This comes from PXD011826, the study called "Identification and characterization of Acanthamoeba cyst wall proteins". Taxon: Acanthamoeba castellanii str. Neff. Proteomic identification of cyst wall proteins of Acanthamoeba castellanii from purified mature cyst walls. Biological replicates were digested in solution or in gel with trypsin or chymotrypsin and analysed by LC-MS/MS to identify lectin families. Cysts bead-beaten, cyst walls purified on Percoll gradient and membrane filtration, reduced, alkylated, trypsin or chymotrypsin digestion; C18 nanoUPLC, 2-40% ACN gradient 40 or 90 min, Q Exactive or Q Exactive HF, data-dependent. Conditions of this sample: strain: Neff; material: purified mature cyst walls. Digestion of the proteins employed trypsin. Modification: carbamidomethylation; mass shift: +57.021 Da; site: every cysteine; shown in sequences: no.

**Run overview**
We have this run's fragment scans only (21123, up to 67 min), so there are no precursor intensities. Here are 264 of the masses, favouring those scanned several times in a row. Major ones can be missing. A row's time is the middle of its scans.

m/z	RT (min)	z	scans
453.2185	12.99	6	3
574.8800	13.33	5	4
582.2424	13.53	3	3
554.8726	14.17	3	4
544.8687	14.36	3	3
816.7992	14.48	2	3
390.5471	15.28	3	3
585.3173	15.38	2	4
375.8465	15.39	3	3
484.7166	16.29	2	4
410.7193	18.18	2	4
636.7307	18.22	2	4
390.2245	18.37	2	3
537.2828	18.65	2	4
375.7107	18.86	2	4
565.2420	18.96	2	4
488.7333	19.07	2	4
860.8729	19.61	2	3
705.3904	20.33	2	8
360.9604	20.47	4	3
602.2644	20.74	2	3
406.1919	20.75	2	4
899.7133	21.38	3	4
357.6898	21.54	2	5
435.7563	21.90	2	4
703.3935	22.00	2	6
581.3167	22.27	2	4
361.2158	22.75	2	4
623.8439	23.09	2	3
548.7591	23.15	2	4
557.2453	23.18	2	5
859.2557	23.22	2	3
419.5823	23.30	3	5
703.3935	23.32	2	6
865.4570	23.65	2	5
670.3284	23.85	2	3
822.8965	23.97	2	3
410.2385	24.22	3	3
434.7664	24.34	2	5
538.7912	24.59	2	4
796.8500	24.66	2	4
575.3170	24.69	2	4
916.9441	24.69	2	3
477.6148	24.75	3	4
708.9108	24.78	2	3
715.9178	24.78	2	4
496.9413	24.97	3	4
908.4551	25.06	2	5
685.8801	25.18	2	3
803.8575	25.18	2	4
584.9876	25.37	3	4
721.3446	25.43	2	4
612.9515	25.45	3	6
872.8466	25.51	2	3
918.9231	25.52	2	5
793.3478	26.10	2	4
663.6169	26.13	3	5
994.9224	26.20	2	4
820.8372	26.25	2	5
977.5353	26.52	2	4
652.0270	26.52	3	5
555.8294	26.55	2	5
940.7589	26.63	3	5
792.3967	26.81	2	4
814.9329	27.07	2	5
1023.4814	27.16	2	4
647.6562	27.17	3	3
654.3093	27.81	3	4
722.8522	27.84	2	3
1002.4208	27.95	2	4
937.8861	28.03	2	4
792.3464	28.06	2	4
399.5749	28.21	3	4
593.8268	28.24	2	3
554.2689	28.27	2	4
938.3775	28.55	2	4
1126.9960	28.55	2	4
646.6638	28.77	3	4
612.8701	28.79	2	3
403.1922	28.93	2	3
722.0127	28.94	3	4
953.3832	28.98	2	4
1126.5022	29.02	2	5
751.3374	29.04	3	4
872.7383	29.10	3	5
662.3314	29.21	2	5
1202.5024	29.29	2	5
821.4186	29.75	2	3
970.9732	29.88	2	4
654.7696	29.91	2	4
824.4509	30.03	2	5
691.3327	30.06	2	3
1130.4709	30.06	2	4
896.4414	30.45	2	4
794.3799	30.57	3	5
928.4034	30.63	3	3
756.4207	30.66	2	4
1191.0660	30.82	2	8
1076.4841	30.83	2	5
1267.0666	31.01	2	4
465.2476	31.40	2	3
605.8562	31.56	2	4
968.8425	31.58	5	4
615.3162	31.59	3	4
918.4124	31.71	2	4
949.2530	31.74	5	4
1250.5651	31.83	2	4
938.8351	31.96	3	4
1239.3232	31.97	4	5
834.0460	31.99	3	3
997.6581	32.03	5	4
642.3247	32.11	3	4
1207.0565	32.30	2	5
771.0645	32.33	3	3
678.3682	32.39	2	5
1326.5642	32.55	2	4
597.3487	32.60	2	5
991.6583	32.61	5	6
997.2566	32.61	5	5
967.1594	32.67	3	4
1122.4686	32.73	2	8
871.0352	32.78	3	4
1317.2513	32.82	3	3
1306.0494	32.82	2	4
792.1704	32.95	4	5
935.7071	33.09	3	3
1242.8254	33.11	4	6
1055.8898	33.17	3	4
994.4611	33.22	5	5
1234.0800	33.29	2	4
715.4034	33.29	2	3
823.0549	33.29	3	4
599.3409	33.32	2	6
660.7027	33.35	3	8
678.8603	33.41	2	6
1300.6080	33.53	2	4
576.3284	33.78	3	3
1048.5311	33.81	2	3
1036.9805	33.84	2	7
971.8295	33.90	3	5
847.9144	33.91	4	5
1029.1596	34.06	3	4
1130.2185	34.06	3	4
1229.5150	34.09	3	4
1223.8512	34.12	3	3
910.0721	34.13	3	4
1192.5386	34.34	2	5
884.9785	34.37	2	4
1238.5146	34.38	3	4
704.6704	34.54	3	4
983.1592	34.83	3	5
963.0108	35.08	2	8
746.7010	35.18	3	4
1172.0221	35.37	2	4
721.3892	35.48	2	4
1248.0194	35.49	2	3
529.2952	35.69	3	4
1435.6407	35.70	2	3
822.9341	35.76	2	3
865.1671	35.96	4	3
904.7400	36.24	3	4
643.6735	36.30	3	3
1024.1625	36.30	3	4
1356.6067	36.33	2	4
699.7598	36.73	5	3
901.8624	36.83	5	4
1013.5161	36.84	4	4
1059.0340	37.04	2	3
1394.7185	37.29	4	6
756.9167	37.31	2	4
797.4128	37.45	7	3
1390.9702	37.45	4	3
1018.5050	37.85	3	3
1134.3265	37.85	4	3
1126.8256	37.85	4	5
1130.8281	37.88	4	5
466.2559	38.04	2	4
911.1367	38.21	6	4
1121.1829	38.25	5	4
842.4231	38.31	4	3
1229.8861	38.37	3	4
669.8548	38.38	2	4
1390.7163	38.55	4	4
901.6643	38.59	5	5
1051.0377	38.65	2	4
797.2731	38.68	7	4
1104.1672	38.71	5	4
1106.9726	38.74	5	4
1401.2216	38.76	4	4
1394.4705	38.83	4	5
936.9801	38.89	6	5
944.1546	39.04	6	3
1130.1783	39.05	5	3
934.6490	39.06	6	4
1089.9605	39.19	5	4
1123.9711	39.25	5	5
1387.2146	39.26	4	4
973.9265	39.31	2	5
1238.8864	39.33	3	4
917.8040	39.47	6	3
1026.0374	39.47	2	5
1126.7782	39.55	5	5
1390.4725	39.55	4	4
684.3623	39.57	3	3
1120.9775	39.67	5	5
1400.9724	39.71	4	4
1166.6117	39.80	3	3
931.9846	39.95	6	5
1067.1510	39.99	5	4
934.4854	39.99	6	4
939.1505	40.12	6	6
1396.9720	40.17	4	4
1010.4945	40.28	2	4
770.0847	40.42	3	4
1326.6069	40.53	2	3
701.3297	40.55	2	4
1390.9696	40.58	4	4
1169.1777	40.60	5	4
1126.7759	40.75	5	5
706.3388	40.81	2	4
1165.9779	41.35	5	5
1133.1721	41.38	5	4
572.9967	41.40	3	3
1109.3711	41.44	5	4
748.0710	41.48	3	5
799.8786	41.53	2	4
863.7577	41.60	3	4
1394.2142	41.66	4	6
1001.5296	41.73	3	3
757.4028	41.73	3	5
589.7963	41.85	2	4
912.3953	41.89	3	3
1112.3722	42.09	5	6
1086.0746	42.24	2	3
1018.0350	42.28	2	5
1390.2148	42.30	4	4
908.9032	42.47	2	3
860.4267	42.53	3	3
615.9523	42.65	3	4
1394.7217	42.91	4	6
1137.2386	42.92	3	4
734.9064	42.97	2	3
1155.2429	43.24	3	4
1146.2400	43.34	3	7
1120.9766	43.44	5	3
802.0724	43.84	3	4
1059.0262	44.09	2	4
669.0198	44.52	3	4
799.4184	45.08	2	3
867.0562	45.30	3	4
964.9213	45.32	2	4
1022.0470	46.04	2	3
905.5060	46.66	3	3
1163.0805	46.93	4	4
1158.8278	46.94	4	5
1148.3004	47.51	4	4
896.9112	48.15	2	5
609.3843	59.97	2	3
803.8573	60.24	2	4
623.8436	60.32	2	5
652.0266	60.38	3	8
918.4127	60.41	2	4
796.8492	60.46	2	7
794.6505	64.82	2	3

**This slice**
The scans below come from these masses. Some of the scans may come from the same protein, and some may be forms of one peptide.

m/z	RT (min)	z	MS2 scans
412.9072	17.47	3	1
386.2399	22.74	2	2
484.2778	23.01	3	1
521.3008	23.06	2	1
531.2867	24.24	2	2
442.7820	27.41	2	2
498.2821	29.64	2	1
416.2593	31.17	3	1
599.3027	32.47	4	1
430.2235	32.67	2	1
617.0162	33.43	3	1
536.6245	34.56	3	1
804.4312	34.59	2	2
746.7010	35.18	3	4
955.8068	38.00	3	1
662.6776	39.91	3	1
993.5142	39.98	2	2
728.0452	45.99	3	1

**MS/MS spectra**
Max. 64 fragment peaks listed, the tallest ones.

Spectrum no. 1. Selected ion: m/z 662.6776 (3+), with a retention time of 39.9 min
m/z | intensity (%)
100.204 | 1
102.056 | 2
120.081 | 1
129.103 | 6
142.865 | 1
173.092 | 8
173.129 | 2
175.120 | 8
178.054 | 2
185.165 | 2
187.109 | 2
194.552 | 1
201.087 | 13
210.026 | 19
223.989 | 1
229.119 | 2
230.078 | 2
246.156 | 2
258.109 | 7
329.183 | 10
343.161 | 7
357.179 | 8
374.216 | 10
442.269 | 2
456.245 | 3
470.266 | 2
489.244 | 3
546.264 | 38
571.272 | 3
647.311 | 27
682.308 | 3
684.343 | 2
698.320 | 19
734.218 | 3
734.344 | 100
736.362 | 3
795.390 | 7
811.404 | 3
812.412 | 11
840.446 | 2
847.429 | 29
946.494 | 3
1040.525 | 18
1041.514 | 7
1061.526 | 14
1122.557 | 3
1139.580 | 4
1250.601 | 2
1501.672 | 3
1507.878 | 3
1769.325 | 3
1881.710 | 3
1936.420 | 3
Possible peptides:
  AEGVIDNLLDVISTGDQAR (0.99)
What each peak is: 102.056: imm(E) | 173.092: a2 | 175.120: y1 | 201.087: b2 | 229.119: internal ID | 230.078: internal DN | 246.156: y2 | 258.109: b3 | 329.183: a4 | 343.161: internal IDN | 357.179: b4 | 374.216: y3 | 442.269: a5 | 456.245: internal IDNL | 470.266: b5 | 489.244: y4 | 546.264: y5 | 647.311: y6 | 682.308: b7-NH3 | 734.344: y7 | 795.390: b8-NH3 | 812.412: b8 | 847.429: y8 | 946.494: y9 | 1040.525: b10 | 1061.526: y10

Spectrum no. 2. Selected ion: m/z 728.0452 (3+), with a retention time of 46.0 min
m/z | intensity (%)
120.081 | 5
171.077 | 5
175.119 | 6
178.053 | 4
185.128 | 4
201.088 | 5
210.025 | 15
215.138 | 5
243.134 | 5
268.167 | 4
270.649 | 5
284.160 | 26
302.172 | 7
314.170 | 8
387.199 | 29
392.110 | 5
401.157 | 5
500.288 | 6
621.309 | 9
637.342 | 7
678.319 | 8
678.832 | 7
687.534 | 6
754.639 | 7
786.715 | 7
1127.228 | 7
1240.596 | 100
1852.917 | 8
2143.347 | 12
Possible peptides:
  STLLEALVDPFDMLHIPDR (0.90)
What each peak is: 120.081: imm(F) | 171.077: b2-H2O | 175.119: y1 | 185.128: internal AL | 201.088: internal EA | 215.138: internal TL | 243.134: internal LE | 284.160: b3-H2O | 302.172: b3 | 314.170: internal LEA | 387.199: y3 | 500.288: y4 | 637.342: y5 | 678.319: y11 2+

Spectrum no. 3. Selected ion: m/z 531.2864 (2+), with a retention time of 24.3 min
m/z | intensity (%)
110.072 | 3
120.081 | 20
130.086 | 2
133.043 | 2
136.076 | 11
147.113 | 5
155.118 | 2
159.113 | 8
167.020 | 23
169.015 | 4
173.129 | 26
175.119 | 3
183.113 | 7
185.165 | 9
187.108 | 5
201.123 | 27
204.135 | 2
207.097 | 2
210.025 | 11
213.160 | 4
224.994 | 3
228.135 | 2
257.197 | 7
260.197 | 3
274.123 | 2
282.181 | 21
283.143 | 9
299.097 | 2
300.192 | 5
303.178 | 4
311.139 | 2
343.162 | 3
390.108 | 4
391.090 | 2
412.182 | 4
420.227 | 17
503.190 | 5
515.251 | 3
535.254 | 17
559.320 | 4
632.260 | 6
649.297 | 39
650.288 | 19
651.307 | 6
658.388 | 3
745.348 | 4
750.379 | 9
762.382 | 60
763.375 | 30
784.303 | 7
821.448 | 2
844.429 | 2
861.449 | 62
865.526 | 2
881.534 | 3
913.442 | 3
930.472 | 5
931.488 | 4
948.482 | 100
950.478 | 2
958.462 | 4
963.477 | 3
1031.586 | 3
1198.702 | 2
Possible peptides:
  ISVLNDCLK (0.99)
What each peak is: 130.086: y1-NH3 | 133.043: imm(C(cam)) | 147.113: y1 | 159.113: internal SV-CO | 173.129: a2 | 183.113: b2-H2O | 185.165: internal VL-CO | 187.108: internal SV | 201.123: b2 | 213.160: internal VL | 228.135: internal LN | 260.197: y2 | 274.123: internal CL | 282.181: b3-H2O | 300.192: b3 | 343.162: internal LND | 390.108: internal NDC | 420.227: y3 | 503.190: internal LNDC | 535.254: y4 | 649.297: y5 | 745.348: y6-NH3 | 762.382: y6 | 844.429: y7-NH3 | 861.449: y7 | 930.472: y8-H2O | 948.482: y8

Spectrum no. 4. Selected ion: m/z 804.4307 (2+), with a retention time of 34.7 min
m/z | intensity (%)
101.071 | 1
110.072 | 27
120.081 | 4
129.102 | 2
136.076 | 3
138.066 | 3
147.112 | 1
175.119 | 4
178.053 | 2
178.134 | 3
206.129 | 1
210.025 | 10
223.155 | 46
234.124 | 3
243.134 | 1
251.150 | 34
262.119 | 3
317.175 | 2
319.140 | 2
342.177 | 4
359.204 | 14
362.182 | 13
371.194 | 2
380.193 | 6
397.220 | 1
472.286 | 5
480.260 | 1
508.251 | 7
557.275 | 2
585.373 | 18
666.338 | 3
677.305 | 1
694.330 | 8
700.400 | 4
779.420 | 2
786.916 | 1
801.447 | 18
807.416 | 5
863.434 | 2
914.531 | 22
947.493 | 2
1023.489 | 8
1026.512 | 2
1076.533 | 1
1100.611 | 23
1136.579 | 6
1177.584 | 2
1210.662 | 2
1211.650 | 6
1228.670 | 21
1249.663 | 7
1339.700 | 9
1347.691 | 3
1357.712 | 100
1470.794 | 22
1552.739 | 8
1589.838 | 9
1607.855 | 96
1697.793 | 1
Possible peptides:
  HIEQWITDLLPSR (0.99)
What each peak is: 101.071: imm(Q) | 110.072: imm(H) | 175.119: y1 | 223.155: a2 | 243.134: internal IE | 251.150: b2 | 342.177: y3-NH3 | 359.204: y3 | 362.182: b3-H2O | 371.194: internal IEQ | 380.193: b3 | 472.286: y4 | 480.260: a4 | 508.251: b4 | 557.275: internal IEQW | 585.373: y5 | 666.338: a5 | 677.305: b5-NH3 | 694.330: b5 | 700.400: y6 | 779.420: a6 | 801.447: y7 | 807.416: b6 | 914.531: y8 | 1023.489: b8 | 1100.611: y9 | 1136.579: b9 | 1210.662: y10-H2O | 1211.650: y10-NH3 | 1228.670: y10 | 1249.663: b10 | 1339.700: y11-H2O | 1357.712: y11 | 1470.794: y12 | 1607.855: parent

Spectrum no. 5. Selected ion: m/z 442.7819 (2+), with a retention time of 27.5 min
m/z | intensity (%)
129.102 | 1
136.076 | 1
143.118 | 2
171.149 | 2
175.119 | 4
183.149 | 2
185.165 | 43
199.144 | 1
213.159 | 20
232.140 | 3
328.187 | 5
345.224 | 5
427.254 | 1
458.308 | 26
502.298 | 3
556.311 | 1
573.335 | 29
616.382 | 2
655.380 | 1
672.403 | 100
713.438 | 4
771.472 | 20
Possible peptides:
  IVVDLIGR (0.99)
What each peak is: 171.149: internal VV-CO | 175.119: y1 | 185.165: a2 | 199.144: internal VV | 213.159: b2 | 232.140: y2 | 328.187: internal VDL | 345.224: y3 | 427.254: b4 | 458.308: y4 | 556.311: y5-NH3 | 573.335: y5 | 655.380: y6-NH3 | 672.403: y6 | 771.472: y7

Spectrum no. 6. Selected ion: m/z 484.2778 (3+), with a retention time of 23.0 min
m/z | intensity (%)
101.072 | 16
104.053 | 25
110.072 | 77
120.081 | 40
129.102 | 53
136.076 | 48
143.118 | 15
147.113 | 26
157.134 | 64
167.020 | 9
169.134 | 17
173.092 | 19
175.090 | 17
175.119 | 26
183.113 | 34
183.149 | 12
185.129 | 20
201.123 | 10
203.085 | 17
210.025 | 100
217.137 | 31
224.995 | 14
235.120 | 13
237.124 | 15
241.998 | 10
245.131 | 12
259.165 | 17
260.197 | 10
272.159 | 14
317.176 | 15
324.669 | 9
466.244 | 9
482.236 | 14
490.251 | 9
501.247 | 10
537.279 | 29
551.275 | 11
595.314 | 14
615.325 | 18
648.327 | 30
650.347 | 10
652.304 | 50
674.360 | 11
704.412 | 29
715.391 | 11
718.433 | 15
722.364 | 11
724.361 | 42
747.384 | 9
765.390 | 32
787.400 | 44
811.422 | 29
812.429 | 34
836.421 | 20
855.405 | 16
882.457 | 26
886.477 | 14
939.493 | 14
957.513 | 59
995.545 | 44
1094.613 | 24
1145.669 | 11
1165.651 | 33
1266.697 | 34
Possible peptides:
  ALTAVLAHNYHLK (0.99)
What each peak is: 110.072: imm(H) | 129.102: y1-H2O | 136.076: imm(Y) | 147.113: y1 | 157.134: a2 | 185.129: b2 | 260.197: y2 | 272.159: internal TAV | 674.360: y5 | 811.422: y6 | 882.457: y7 | 995.545: y8 | 1094.613: y9 | 1165.651: y10 | 1266.697: y11

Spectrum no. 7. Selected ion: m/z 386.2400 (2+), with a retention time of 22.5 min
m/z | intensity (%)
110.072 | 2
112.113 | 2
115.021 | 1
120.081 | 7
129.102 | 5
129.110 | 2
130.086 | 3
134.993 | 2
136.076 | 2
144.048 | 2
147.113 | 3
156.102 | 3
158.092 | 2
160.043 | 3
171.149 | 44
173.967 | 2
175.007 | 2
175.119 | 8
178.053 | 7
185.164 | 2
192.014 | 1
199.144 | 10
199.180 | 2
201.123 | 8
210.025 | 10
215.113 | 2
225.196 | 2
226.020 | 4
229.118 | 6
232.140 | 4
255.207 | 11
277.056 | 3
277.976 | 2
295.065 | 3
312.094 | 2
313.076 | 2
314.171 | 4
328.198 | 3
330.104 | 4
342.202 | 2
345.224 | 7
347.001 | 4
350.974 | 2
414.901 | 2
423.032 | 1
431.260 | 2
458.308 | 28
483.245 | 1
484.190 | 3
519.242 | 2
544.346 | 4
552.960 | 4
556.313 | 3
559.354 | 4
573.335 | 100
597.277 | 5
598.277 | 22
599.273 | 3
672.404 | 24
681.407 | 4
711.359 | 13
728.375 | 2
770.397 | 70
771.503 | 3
Compared with scan 5, the neutral mass is about 113.08 Da lighter. Recurring here: scan 5's y1, y2, y3, y4, y5 and y6. Moved by the same mass: scan 5's b4 to 314.171 (b3 here).
Possible peptides:
  VVDLIGR (0.98)
What each peak is: 158.092: y1-NH3 | 171.149: a2 | 175.119: y1 | 199.144: b2 | 201.123: internal DL-CO | 215.113: y2-NH3 | 229.118: internal DL | 232.140: y2 | 314.171: b3 | 328.198: y3-NH3 | 342.202: internal DLI | 345.224: y3 | 458.308: y4 | 556.313: y5-NH3 | 573.335: y5 | 672.404: y6

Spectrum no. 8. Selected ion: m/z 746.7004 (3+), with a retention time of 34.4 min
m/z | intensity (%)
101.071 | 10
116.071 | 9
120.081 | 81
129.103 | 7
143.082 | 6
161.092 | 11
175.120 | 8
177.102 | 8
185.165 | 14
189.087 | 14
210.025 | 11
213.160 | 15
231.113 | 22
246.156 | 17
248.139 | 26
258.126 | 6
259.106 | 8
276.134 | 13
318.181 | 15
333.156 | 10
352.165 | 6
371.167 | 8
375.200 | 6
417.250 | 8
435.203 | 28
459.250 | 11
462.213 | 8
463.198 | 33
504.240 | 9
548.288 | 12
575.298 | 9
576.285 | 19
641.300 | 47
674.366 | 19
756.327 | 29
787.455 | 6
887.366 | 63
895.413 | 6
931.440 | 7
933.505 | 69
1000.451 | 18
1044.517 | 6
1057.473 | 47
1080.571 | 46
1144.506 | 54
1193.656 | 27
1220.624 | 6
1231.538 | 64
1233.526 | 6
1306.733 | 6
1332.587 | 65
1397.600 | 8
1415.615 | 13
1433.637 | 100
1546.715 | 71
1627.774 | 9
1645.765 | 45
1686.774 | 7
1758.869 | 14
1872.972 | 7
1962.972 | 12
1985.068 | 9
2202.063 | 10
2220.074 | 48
Possible peptides:
  QFGFIVLTTSSGIMDHEEAR (0.99)
What each peak is: 101.071: a1 | 120.081: imm(F) | 175.120: y1 | 185.165: internal IV-CO | 213.160: internal IV | 246.156: y2 | 248.139: a2 | 258.126: b2-H2O | 259.106: b2-NH3 | 276.134: b2 | 318.181: internal GFI | 333.156: b3 | 352.165: internal FGF | 375.200: y3 | 417.250: internal GFIV | 462.213: b4-H2O | 463.198: b4-NH3 | 504.240: y4 | 575.298: b5-H2O | 576.285: b5-NH3 | 641.300: y5 | 674.366: b6-H2O | 756.327: y6 | 787.455: b7-H2O | 887.366: y7 | 1000.451: y8 | 1057.473: y9 | 1144.506: y10 | 1220.624: b12-H2O | 1231.538: y11 | 1332.587: y12 | 1415.615: y13-H2O | 1433.637: y13 | 1546.715: y14 | 1627.774: y15-H2O | 1758.869: y16 | 1962.972: y18
Likely interfering peptide: STGQVETDLIIFPDEAVFKK (3+), giving 189.087: b2 | 931.440: b9 | 933.505: y8 | 1044.517: b10 | 1080.571: y9 | 1193.656: y10 | 1306.733: y11

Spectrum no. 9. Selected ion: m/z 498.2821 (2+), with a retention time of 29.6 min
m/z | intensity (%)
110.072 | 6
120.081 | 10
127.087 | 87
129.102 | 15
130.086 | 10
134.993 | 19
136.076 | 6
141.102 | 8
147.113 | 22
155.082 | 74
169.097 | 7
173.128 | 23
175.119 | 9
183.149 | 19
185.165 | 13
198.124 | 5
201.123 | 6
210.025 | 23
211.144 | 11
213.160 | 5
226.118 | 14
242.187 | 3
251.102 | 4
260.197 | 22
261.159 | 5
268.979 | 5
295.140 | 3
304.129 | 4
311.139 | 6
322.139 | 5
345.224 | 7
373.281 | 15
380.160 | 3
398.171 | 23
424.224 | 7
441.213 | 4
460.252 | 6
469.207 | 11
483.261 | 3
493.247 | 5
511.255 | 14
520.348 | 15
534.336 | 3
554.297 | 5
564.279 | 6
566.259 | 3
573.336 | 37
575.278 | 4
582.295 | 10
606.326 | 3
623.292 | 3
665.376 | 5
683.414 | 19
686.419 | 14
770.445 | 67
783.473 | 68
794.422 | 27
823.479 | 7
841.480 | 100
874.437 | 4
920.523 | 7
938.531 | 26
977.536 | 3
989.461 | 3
Possible peptides:
  GPASYFLLK (0.99)
What each peak is: 120.081: imm(F) | 127.087: a2 | 129.102: y1-H2O | 130.086: y1-NH3 | 136.076: imm(Y) | 141.102: internal PA-CO | 147.113: y1 | 155.082: b2 | 169.097: internal PA | 198.124: a3 | 226.118: b3 | 242.187: y2-H2O | 251.102: internal SY | 260.197: y2 | 261.159: internal FL | 295.140: b4-H2O | 304.129: internal ASY-H2O | 311.139: internal YF | 322.139: internal ASY | 373.281: y3 | 380.160: internal SYF-H2O | 398.171: internal SYF | 424.224: internal YFL | 469.207: internal ASYF | 511.255: internal SYFL | 520.348: y4 | 566.259: internal PASYF | 683.414: y5 | 770.445: y6 | 841.480: y7 | 920.523: y8-H2O | 938.531: y8

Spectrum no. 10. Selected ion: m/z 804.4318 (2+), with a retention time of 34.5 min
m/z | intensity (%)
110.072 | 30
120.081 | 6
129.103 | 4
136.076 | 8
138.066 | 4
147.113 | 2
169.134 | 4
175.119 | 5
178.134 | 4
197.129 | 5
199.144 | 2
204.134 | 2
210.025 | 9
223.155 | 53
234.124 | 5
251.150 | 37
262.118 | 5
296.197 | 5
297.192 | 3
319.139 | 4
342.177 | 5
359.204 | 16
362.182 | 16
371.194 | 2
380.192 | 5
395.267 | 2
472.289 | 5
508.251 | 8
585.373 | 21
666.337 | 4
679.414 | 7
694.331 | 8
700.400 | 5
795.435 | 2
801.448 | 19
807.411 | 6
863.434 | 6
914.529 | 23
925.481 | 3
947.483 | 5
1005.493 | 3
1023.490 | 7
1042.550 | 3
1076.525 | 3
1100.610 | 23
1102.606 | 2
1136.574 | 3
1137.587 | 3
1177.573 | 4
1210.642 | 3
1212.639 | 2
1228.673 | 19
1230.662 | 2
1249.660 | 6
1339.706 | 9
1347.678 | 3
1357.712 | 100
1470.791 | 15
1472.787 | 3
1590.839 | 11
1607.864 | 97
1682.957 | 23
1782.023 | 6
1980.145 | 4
Same precursor as scan 4 and at about the same time. The peaks in common include that scan's y5, y6, y7, y8, y9, y10, y11 and y12.
Possible peptides:
  HIEQWITDLLPSR (0.99)
What each peak is: 110.072: imm(H) | 175.119: y1 | 223.155: a2 | 251.150: b2 | 342.177: y3-NH3 | 359.204: y3 | 362.182: b3-H2O | 371.194: internal IEQ | 380.192: b3 | 472.289: y4 | 508.251: b4 | 585.373: y5 | 666.337: a5 | 694.331: b5 | 700.400: y6 | 801.448: y7 | 807.411: b6 | 914.529: y8 | 1023.490: b8 | 1100.610: y9 | 1136.574: b9 | 1137.587: b9 iso1 | 1228.673: y10 | 1249.660: b10 | 1339.706: y11-H2O | 1357.712: y11 | 1470.791: y12 | 1607.864: parent

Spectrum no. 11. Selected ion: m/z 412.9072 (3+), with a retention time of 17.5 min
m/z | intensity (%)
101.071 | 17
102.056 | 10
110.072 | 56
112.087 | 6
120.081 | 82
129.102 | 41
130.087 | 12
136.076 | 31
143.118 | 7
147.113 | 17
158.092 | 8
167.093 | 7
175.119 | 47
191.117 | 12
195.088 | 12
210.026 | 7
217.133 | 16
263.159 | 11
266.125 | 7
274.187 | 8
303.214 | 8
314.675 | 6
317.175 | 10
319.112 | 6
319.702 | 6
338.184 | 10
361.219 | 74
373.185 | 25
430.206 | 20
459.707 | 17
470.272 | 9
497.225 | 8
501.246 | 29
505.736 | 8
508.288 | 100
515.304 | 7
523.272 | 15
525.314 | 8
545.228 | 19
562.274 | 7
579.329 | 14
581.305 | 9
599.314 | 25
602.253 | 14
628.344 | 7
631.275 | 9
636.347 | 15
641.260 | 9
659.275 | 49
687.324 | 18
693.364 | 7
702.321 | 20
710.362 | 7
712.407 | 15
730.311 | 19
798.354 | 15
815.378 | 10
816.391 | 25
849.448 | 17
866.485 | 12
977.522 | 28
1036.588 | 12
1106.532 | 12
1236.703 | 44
Possible peptides:
  ARLEELHQLK (0.99)
What each peak is: 101.071: imm(Q) | 102.056: imm(E) | 110.072: imm(H) | 112.087: imm(R-NH3) | 129.102: y1-H2O | 130.087: y1-NH3 | 147.113: y1 | 263.159: y4 2+ | 319.702: y5 2+ | 470.272: b4 | 508.288: y4-NH3 | 525.314: y4 | 581.305: b5-H2O | 599.314: b5 | 849.448: b7 | 977.522: b8 | 1236.703: parent

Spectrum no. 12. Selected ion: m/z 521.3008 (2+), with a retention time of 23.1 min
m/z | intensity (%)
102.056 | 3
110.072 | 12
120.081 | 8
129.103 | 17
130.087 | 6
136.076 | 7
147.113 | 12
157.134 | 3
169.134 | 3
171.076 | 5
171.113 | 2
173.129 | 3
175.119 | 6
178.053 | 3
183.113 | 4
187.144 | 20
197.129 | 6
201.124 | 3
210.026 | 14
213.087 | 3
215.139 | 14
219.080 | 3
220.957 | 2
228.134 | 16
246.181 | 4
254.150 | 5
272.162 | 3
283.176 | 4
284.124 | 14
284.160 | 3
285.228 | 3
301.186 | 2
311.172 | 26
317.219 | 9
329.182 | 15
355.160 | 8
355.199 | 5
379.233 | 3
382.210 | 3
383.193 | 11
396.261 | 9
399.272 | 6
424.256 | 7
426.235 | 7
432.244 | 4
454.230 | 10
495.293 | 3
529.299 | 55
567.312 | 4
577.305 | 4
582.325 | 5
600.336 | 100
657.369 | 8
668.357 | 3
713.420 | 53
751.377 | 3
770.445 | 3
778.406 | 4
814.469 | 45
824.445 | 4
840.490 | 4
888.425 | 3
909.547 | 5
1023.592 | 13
Possible peptides:
  GGLTIAPDAVK (0.99)
What each peak is: 129.103: y1-H2O | 130.087: y1-NH3 | 147.113: y1 | 171.113: internal GL | 187.144: internal LT-CO | 197.129: internal LT-H2O | 213.087: internal PD | 215.139: internal LT | 228.134: b3 | 246.181: y2 | 254.150: internal GLT-H2O | 272.162: internal GLT | 284.124: internal APD | 301.186: a4 | 311.172: b4-H2O | 317.219: y3 | 329.182: b4 | 355.160: internal APDA | 383.193: internal PDAV | 424.256: b5-H2O | 432.244: y4 | 495.293: b6-H2O | 529.299: y5 | 582.325: y6-H2O | 600.336: y6 | 713.420: y7 | 778.406: b9-H2O | 814.469: y8 | 909.547: y9-H2O

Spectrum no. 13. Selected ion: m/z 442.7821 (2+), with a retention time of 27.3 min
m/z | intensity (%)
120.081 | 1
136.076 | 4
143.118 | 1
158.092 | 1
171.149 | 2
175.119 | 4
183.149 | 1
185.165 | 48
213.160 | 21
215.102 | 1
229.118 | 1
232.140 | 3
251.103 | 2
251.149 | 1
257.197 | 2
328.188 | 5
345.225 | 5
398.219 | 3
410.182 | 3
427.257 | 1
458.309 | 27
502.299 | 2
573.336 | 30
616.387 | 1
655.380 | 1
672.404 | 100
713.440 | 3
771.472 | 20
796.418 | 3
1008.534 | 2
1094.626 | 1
Same precursor as scan 5 and at about the same time. Recurring here: scan 5's b4, y1, y2, y3, y4, y5, y6 and y7.
Possible peptides:
  IVVDLIGR (0.99)
What each peak is: 158.092: y1-NH3 | 175.119: y1 | 185.165: a2 | 213.160: b2 | 215.102: internal VD | 229.118: internal DL | 232.140: y2 | 328.188: internal VDL | 345.225: y3 | 427.257: b4 | 458.309: y4 | 573.336: y5 | 655.380: y6-NH3 | 672.404: y6 | 771.472: y7

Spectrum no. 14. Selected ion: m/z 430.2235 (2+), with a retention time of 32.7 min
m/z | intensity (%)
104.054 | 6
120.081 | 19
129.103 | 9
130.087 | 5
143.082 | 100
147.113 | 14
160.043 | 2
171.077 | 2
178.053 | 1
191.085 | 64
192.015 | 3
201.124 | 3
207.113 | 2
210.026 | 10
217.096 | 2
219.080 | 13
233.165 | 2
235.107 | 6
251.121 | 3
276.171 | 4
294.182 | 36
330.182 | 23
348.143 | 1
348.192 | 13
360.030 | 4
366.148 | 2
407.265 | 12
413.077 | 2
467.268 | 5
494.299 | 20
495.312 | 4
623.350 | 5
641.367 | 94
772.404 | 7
Possible peptides:
  SMFSLFK (0.99)
What each peak is: 104.054: imm(M) | 120.081: imm(F) | 129.103: y1-H2O | 130.087: y1-NH3 | 147.113: y1 | 191.085: a2 | 201.124: internal SL | 207.113: internal FS-CO | 217.096: internal FS-H2O | 219.080: b2 | 235.107: internal FS | 276.171: y2-H2O | 294.182: y2 | 330.182: internal FSL-H2O | 348.192: internal FSL | 366.148: b3 | 407.265: y3 | 494.299: y4 | 623.350: y5-H2O | 641.367: y5 | 772.404: y6

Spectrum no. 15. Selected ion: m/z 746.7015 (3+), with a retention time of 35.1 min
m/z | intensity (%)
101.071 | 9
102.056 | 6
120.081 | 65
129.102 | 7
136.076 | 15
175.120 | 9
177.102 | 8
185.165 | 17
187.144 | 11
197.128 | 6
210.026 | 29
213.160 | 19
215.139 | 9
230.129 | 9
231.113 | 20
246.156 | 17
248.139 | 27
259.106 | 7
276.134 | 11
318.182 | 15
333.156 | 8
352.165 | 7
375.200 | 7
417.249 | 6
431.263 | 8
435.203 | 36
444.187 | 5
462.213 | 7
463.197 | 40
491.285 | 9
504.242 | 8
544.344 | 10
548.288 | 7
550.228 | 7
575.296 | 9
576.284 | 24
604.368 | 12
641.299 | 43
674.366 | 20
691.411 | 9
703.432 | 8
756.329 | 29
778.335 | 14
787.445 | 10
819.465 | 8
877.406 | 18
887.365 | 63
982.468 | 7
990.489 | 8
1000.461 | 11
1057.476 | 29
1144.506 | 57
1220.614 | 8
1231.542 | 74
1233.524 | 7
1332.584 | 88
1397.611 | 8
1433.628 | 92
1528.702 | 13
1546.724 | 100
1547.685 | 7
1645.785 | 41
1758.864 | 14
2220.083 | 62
Same precursor as scan 8. Shared peaks include that scan's y8, y9, y10, y11, y12, y13, y14 and y16.
Possible peptides:
  QFGFIVLTTSSGIMDHEEAR (0.99)
What each peak is: 101.071: a1 | 102.056: imm(E) | 120.081: imm(F) | 175.120: y1 | 185.165: internal IV-CO | 187.144: internal LT-CO | 197.128: internal LT-H2O | 213.160: internal IV | 215.139: internal LT | 246.156: y2 | 248.139: a2 | 259.106: b2-NH3 | 276.134: b2 | 318.182: internal GFI | 333.156: b3 | 352.165: internal FGF | 375.200: y3 | 417.249: internal GFIV | 444.187: y7 2+ | 462.213: b4-H2O | 463.197: b4-NH3 | 504.242: y4 | 575.296: b5-H2O | 576.284: b5-NH3 | 641.299: y5 | 674.366: b6-H2O | 756.329: y6 | 787.445: b7-H2O | 887.365: y7 | 1000.461: y8 | 1057.476: y9 | 1144.506: y10 | 1231.542: y11 | 1332.584: y12 | 1433.628: y13 | 1528.702: y14-H2O | 1546.724: y14 | 1645.785: y15 | 1758.864: y16

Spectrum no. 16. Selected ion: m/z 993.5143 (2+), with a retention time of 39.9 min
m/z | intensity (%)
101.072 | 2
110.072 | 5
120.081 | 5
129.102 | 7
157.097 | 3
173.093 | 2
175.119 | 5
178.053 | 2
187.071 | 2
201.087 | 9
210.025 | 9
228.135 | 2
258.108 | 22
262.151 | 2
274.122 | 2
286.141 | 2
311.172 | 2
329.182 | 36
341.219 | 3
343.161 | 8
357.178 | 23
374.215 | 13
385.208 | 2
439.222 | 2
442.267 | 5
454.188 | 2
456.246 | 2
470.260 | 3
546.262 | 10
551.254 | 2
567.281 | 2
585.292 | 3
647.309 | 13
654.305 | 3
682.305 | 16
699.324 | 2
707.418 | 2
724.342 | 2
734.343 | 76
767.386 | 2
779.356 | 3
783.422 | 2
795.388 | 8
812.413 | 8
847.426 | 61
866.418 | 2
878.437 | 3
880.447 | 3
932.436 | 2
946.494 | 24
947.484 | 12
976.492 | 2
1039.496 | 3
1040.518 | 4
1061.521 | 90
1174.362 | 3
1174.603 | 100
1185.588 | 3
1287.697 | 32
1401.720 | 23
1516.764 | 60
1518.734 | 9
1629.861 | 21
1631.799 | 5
The same neutral mass as scan 1, in a different charge state and at about the same time. Shared peaks include that scan's y1, y3, y5, y6, y7, y8, y9 and y10.
Possible peptides:
  AEGVIDNLLDVISTGDQAR (0.99)
What each peak is: 101.072: imm(Q) | 129.102: internal GV-CO | 157.097: internal GV | 173.093: a2 | 175.119: y1 | 187.071: internal EG | 201.087: b2 | 228.135: internal NL | 258.108: b3 | 286.141: internal EGV | 329.182: a4 | 341.219: internal NLL | 343.161: internal IDN | 357.178: b4 | 374.215: y3 | 385.208: internal GVID | 442.267: a5 | 456.246: internal IDNL | 470.260: b5 | 546.262: y5 | 567.281: b6-H2O | 585.292: b6 | 647.309: y6 | 682.305: b7-NH3 | 699.324: b7 | 734.343: y7 | 795.388: b8-NH3 | 812.413: b8 | 847.426: y8 | 946.494: y9 | 1040.518: b10 | 1061.521: y10 | 1174.603: y11 | 1287.697: y12 | 1401.720: y13 | 1516.764: y14 | 1629.861: y15

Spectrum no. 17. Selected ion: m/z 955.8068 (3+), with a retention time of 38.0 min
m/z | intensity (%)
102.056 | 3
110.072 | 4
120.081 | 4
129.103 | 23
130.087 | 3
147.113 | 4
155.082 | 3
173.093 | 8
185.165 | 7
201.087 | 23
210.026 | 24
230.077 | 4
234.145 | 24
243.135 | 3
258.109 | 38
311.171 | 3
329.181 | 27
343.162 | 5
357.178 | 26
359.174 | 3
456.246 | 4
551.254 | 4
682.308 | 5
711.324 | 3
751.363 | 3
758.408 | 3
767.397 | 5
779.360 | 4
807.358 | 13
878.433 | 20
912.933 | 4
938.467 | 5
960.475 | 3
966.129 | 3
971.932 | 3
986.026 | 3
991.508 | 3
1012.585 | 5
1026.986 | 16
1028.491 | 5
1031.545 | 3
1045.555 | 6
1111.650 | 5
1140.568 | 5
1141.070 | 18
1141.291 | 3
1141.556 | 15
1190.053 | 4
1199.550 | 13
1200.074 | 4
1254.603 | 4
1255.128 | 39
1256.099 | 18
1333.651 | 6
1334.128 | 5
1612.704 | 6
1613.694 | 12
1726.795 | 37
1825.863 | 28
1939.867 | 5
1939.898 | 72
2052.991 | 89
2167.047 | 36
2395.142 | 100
Possible peptides:
  AEGVIDNLLDVISTGDQARGEQSFDSK isolated at M+1 (0.99)
What each peak is: 102.056: imm(E) | 120.081: imm(F) | 129.103: y1-H2O | 130.087: y1-NH3 | 147.113: y1 | 173.093: a2 | 201.087: b2 | 230.077: internal DN | 234.145: y2 | 258.109: b3 | 329.181: a4 | 343.162: internal IDN | 357.178: b4 | 456.246: internal IDNL | 682.308: b7-NH3 | 711.324: y6 | 912.933: y17 2+ | 1026.986: y19 2+ | 1140.568: y21 2+ | 1141.070: y21 2+ iso1 | 1141.556: b22 2+ | 1254.603: y23 2+ | 1612.704: y15 | 1613.694: y15 iso1 | 1939.898: y18 | 2052.991: y19 | 2395.142: y22

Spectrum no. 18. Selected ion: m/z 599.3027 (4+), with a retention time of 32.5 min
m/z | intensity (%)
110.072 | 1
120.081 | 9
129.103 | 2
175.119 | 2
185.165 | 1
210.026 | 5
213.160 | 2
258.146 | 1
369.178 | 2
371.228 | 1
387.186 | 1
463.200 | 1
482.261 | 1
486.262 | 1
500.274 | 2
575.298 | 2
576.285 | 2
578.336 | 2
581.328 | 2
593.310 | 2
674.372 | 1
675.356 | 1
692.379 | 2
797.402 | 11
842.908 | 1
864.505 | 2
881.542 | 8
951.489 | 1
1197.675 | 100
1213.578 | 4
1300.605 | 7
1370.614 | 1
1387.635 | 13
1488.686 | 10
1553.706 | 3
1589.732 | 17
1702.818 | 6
Compared with scan 15, this peptide measures about 156.10 Da heavier. Recurring here: scan 15's y1. Shifted by that mass: that scan's y5 to 797.402 (y6 here), y9 to 1213.578 (y10 here), y10 to 1300.605 (y11 here), y11 to 1387.635 (y12 here), y12 to 1488.686 (y13 here).
Possible peptides:
  QFGFIVLTTSSGIMDHEEARR (0.90)
What each peak is: 110.072: imm(H) | 120.081: imm(F) | 175.119: y1 | 185.165: internal IV-CO | 213.160: internal IV | 258.146: internal SGI | 463.200: b4-NH3 | 575.298: b5-H2O | 576.285: b5-NH3 | 593.310: b5 | 674.372: b6-H2O | 675.356: b6-NH3 | 692.379: b6 | 797.402: y6 | 842.908: y15-H2O 2+ | 1213.578: y10 | 1300.605: y11 | 1370.614: y12-NH3 | 1387.635: y12 | 1488.686: y13 | 1589.732: y14 | 1702.818: y15

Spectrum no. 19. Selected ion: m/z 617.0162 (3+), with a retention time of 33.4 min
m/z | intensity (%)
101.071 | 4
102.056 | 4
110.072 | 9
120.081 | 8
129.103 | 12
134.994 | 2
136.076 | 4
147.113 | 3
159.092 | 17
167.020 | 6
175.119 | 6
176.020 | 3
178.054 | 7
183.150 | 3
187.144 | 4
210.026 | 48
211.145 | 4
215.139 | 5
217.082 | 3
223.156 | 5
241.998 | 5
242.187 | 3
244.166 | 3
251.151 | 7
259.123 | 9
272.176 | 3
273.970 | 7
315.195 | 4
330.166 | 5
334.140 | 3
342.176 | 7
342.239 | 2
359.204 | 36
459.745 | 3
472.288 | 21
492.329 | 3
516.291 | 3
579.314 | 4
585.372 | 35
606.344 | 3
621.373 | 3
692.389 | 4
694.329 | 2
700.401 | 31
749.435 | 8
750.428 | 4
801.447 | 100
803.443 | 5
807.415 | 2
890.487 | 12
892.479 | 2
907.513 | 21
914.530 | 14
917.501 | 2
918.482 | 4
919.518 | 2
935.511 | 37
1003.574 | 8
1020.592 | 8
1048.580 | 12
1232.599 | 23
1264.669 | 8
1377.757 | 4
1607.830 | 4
Compared with scan 10, the neutral mass is about 241.18 Da heavier. Recurring here: that scan's y1, y3, y4, y5, y6, y7 and y8. Shifted by that mass: that scan's b2 to 492.329 (b4 here), b3 to 621.373 (b5 here), b4 to 749.435 (b6 here), b5 to 935.511 (b7 here), b8 to 1264.669 (b10 here).
Possible peptides:
  LKHIEQWITDLLPSR (0.98)
What each peak is: 101.071: imm(Q) | 102.056: imm(E) | 110.072: imm(H) | 159.092: imm(W) | 175.119: y1 | 183.150: internal LP-CO | 187.144: internal IT-CO | 211.145: internal LP | 215.139: internal IT | 217.082: internal TD | 223.156: internal HI-CO | 242.187: b2 | 251.151: internal HI | 330.166: internal ITD | 342.176: y3-NH3 | 359.204: y3 | 459.745: b7-NH3 2+ | 472.288: y4 | 492.329: b4 | 516.291: b8-NH3 2+ | 585.372: y5 | 621.373: b5 | 700.401: y6 | 749.435: b6 | 801.447: y7 | 907.513: a7 | 914.530: y8 | 917.501: b7-H2O | 918.482: b7-NH3 | 935.511: b7 | 1264.669: b10 | 1377.757: b11

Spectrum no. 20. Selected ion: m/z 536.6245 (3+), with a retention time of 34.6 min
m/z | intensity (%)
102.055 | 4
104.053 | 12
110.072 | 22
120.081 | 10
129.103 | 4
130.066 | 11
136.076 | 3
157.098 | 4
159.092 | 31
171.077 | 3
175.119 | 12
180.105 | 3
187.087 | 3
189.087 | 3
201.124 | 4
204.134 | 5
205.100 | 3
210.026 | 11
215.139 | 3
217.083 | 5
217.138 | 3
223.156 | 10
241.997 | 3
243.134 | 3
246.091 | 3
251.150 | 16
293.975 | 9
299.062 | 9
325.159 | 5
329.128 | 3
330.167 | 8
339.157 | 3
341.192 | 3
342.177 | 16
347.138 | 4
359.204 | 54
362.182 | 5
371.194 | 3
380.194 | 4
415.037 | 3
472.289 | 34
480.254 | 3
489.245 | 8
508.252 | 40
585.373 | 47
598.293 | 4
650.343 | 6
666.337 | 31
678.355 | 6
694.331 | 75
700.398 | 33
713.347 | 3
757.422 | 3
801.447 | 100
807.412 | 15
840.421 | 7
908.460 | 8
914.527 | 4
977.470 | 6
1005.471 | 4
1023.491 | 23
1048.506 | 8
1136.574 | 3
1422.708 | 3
Same neutral mass as scan 10, at another charge and at about the same time. The peaks in common include scan 10's b9, y1, y3, y4, y5, y6, y7 and y8.
Possible peptides:
  HIEQWITDLLPSR (0.99)
What each peak is: 102.055: imm(E) | 110.072: imm(H) | 159.092: imm(W) | 175.119: y1 | 180.105: y3 2+ | 189.087: internal TD-CO | 215.139: internal IT | 217.083: internal TD | 223.156: a2 | 243.134: internal IE | 251.150: b2 | 330.167: internal ITD | 339.157: b5-NH3 2+ | 341.192: y3-H2O | 342.177: y3-NH3 | 359.204: y3 | 362.182: b3-H2O | 371.194: internal IEQ | 380.194: b3 | 472.289: y4 | 480.254: a4 | 508.252: b4 | 585.373: y5 | 666.337: a5 | 694.331: b5 | 700.398: y6 | 801.447: y7 | 807.412: b6 | 908.460: b7 | 914.527: y8 | 1005.471: b8-H2O | 1023.491: b8 | 1136.574: b9

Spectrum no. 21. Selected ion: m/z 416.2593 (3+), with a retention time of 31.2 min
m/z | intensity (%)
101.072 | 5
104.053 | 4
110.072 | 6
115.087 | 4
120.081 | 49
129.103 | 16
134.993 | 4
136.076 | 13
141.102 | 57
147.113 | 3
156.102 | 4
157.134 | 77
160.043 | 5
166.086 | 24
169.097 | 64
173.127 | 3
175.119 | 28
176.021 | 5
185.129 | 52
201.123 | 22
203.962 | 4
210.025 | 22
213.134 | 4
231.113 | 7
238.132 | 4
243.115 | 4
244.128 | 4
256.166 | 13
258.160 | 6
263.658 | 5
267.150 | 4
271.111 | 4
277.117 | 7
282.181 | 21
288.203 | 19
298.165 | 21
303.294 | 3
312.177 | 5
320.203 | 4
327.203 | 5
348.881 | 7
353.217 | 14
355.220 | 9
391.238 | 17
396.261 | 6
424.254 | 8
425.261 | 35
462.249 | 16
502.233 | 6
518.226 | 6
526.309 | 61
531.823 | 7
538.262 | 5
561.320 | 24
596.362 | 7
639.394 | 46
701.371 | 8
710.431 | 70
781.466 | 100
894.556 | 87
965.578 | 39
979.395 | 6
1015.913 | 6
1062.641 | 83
Possible peptides:
  LAPALAALTHLR (0.99)
What each peak is: 110.072: imm(H) | 141.102: internal AP-CO | 157.134: a2 | 169.097: internal AP | 175.119: y1 | 185.129: b2 | 213.134: y3 2+ | 256.166: internal ALA | 263.658: y4 2+ | 282.181: b3 | 288.203: y2 | 320.203: y5 2+ | 327.203: internal ALAA | 353.217: b4 | 391.238: y7 2+ | 424.254: internal PALAA | 425.261: y3 | 526.309: y4 | 531.823: y10 2+ | 639.394: y5 | 710.431: y6 | 781.466: y7 | 894.556: y8 | 965.578: y9 | 1062.641: y10

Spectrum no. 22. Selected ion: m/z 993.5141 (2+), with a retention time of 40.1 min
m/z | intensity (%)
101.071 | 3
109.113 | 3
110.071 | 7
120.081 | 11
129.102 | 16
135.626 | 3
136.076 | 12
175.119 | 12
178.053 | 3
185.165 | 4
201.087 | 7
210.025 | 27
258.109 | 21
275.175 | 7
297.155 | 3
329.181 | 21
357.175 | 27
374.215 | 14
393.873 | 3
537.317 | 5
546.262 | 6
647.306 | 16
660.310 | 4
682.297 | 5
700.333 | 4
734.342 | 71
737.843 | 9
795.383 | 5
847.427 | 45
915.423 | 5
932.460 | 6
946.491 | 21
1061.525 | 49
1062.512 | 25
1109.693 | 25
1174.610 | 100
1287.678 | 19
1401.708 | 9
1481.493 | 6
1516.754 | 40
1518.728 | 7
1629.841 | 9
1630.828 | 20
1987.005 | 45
Same precursor as scan 16 and at about the same time. The peaks in common include that scan's y8, y9, y10, y11, y12, y13, y14 and y15.
Possible peptides:
  AEGVIDNLLDVISTGDQAR (0.99)
What each peak is: 101.071: imm(Q) | 175.119: y1 | 201.087: b2 | 258.109: b3 | 329.181: a4 | 357.175: b4 | 374.215: y3 | 546.262: y5 | 647.306: y6 | 682.297: b7-NH3 | 734.342: y7 | 795.383: b8-NH3 | 847.427: y8 | 946.491: y9 | 1061.525: y10 | 1174.610: y11 | 1287.678: y12 | 1401.708: y13 | 1516.754: y14 | 1629.841: y15

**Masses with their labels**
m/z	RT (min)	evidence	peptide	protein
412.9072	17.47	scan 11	ARLEELHQLK	Calponin domain containing protein (L8GPG8)
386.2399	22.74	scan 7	VVDLIGR	Ribosomal protein S8, putative (L8GYZ0)
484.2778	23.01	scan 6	ALTAVLAHNYHLK	Calponin domain containing protein (L8GPG8)
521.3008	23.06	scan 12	GGLTIAPDAVK	Uncharacterized protein (L8GRR4)
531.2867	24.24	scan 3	ISVLNDCLK	Ribosomal protein S8, putative (L8GYZ0)
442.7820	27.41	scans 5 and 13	IVVDLIGR	Ribosomal protein S8, putative (L8GYZ0)
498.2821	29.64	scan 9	GPASYFLLK	Uncharacterized protein (L8GRR4)
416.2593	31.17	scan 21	LAPALAALTHLR	Calponin domain containing protein (L8GPG8)
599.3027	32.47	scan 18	QFGFIVLTTSSGIMDHEEARR	Ribosomal protein S8, putative (L8GYZ0)
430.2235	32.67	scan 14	SMFSLFK	Uncharacterized protein (L8GRR4)
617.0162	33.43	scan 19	LKHIEQWITDLLPSR	Ribosomal protein S8, putative (L8GYZ0)
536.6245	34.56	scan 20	HIEQWITDLLPSR	Ribosomal protein S8, putative (L8GYZ0)
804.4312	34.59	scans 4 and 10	HIEQWITDLLPSR	Ribosomal protein S8, putative (L8GYZ0)
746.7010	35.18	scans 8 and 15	QFGFIVLTTSSGIMDHEEAR	Ribosomal protein S8, putative (L8GYZ0)
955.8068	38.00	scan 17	AEGVIDNLLDVISTGDQARGEQSFDSK isolated at M+1	Uncharacterized protein (L8GRR4)
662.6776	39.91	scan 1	AEGVIDNLLDVISTGDQAR	Uncharacterized protein (L8GRR4)
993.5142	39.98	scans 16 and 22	AEGVIDNLLDVISTGDQAR	Uncharacterized protein (L8GRR4)
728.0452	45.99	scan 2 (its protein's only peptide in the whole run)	STLLEALVDPFDMLHIPDR	Universal stress domain containing protein (L8GEZ9) (rests on one peptide)

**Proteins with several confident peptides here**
- Scans 1, 9, 12, 14, 16, 17 and 22: 5 peptides of Uncharacterized protein (ACA1_164670, L8GRR4). These scans cover residues 44-88 and 124-132 of its 195 residues.
- Scans 3, 4, 5, 7, 8, 10, 13, 15, 18, 19 and 20: 7 peptides of Ribosomal protein S8, putative (ACA1_065720, L8GYZ0). These scans cover residues 4-12, 61-68 and 83-118 of its 130 residues.
- Scans 6, 11 and 21: 3 peptides of Calponin domain containing protein (ACA1_325100, L8GPG8). These scans cover residues 194-203, 540-552 and 569-580 of its 785 residues.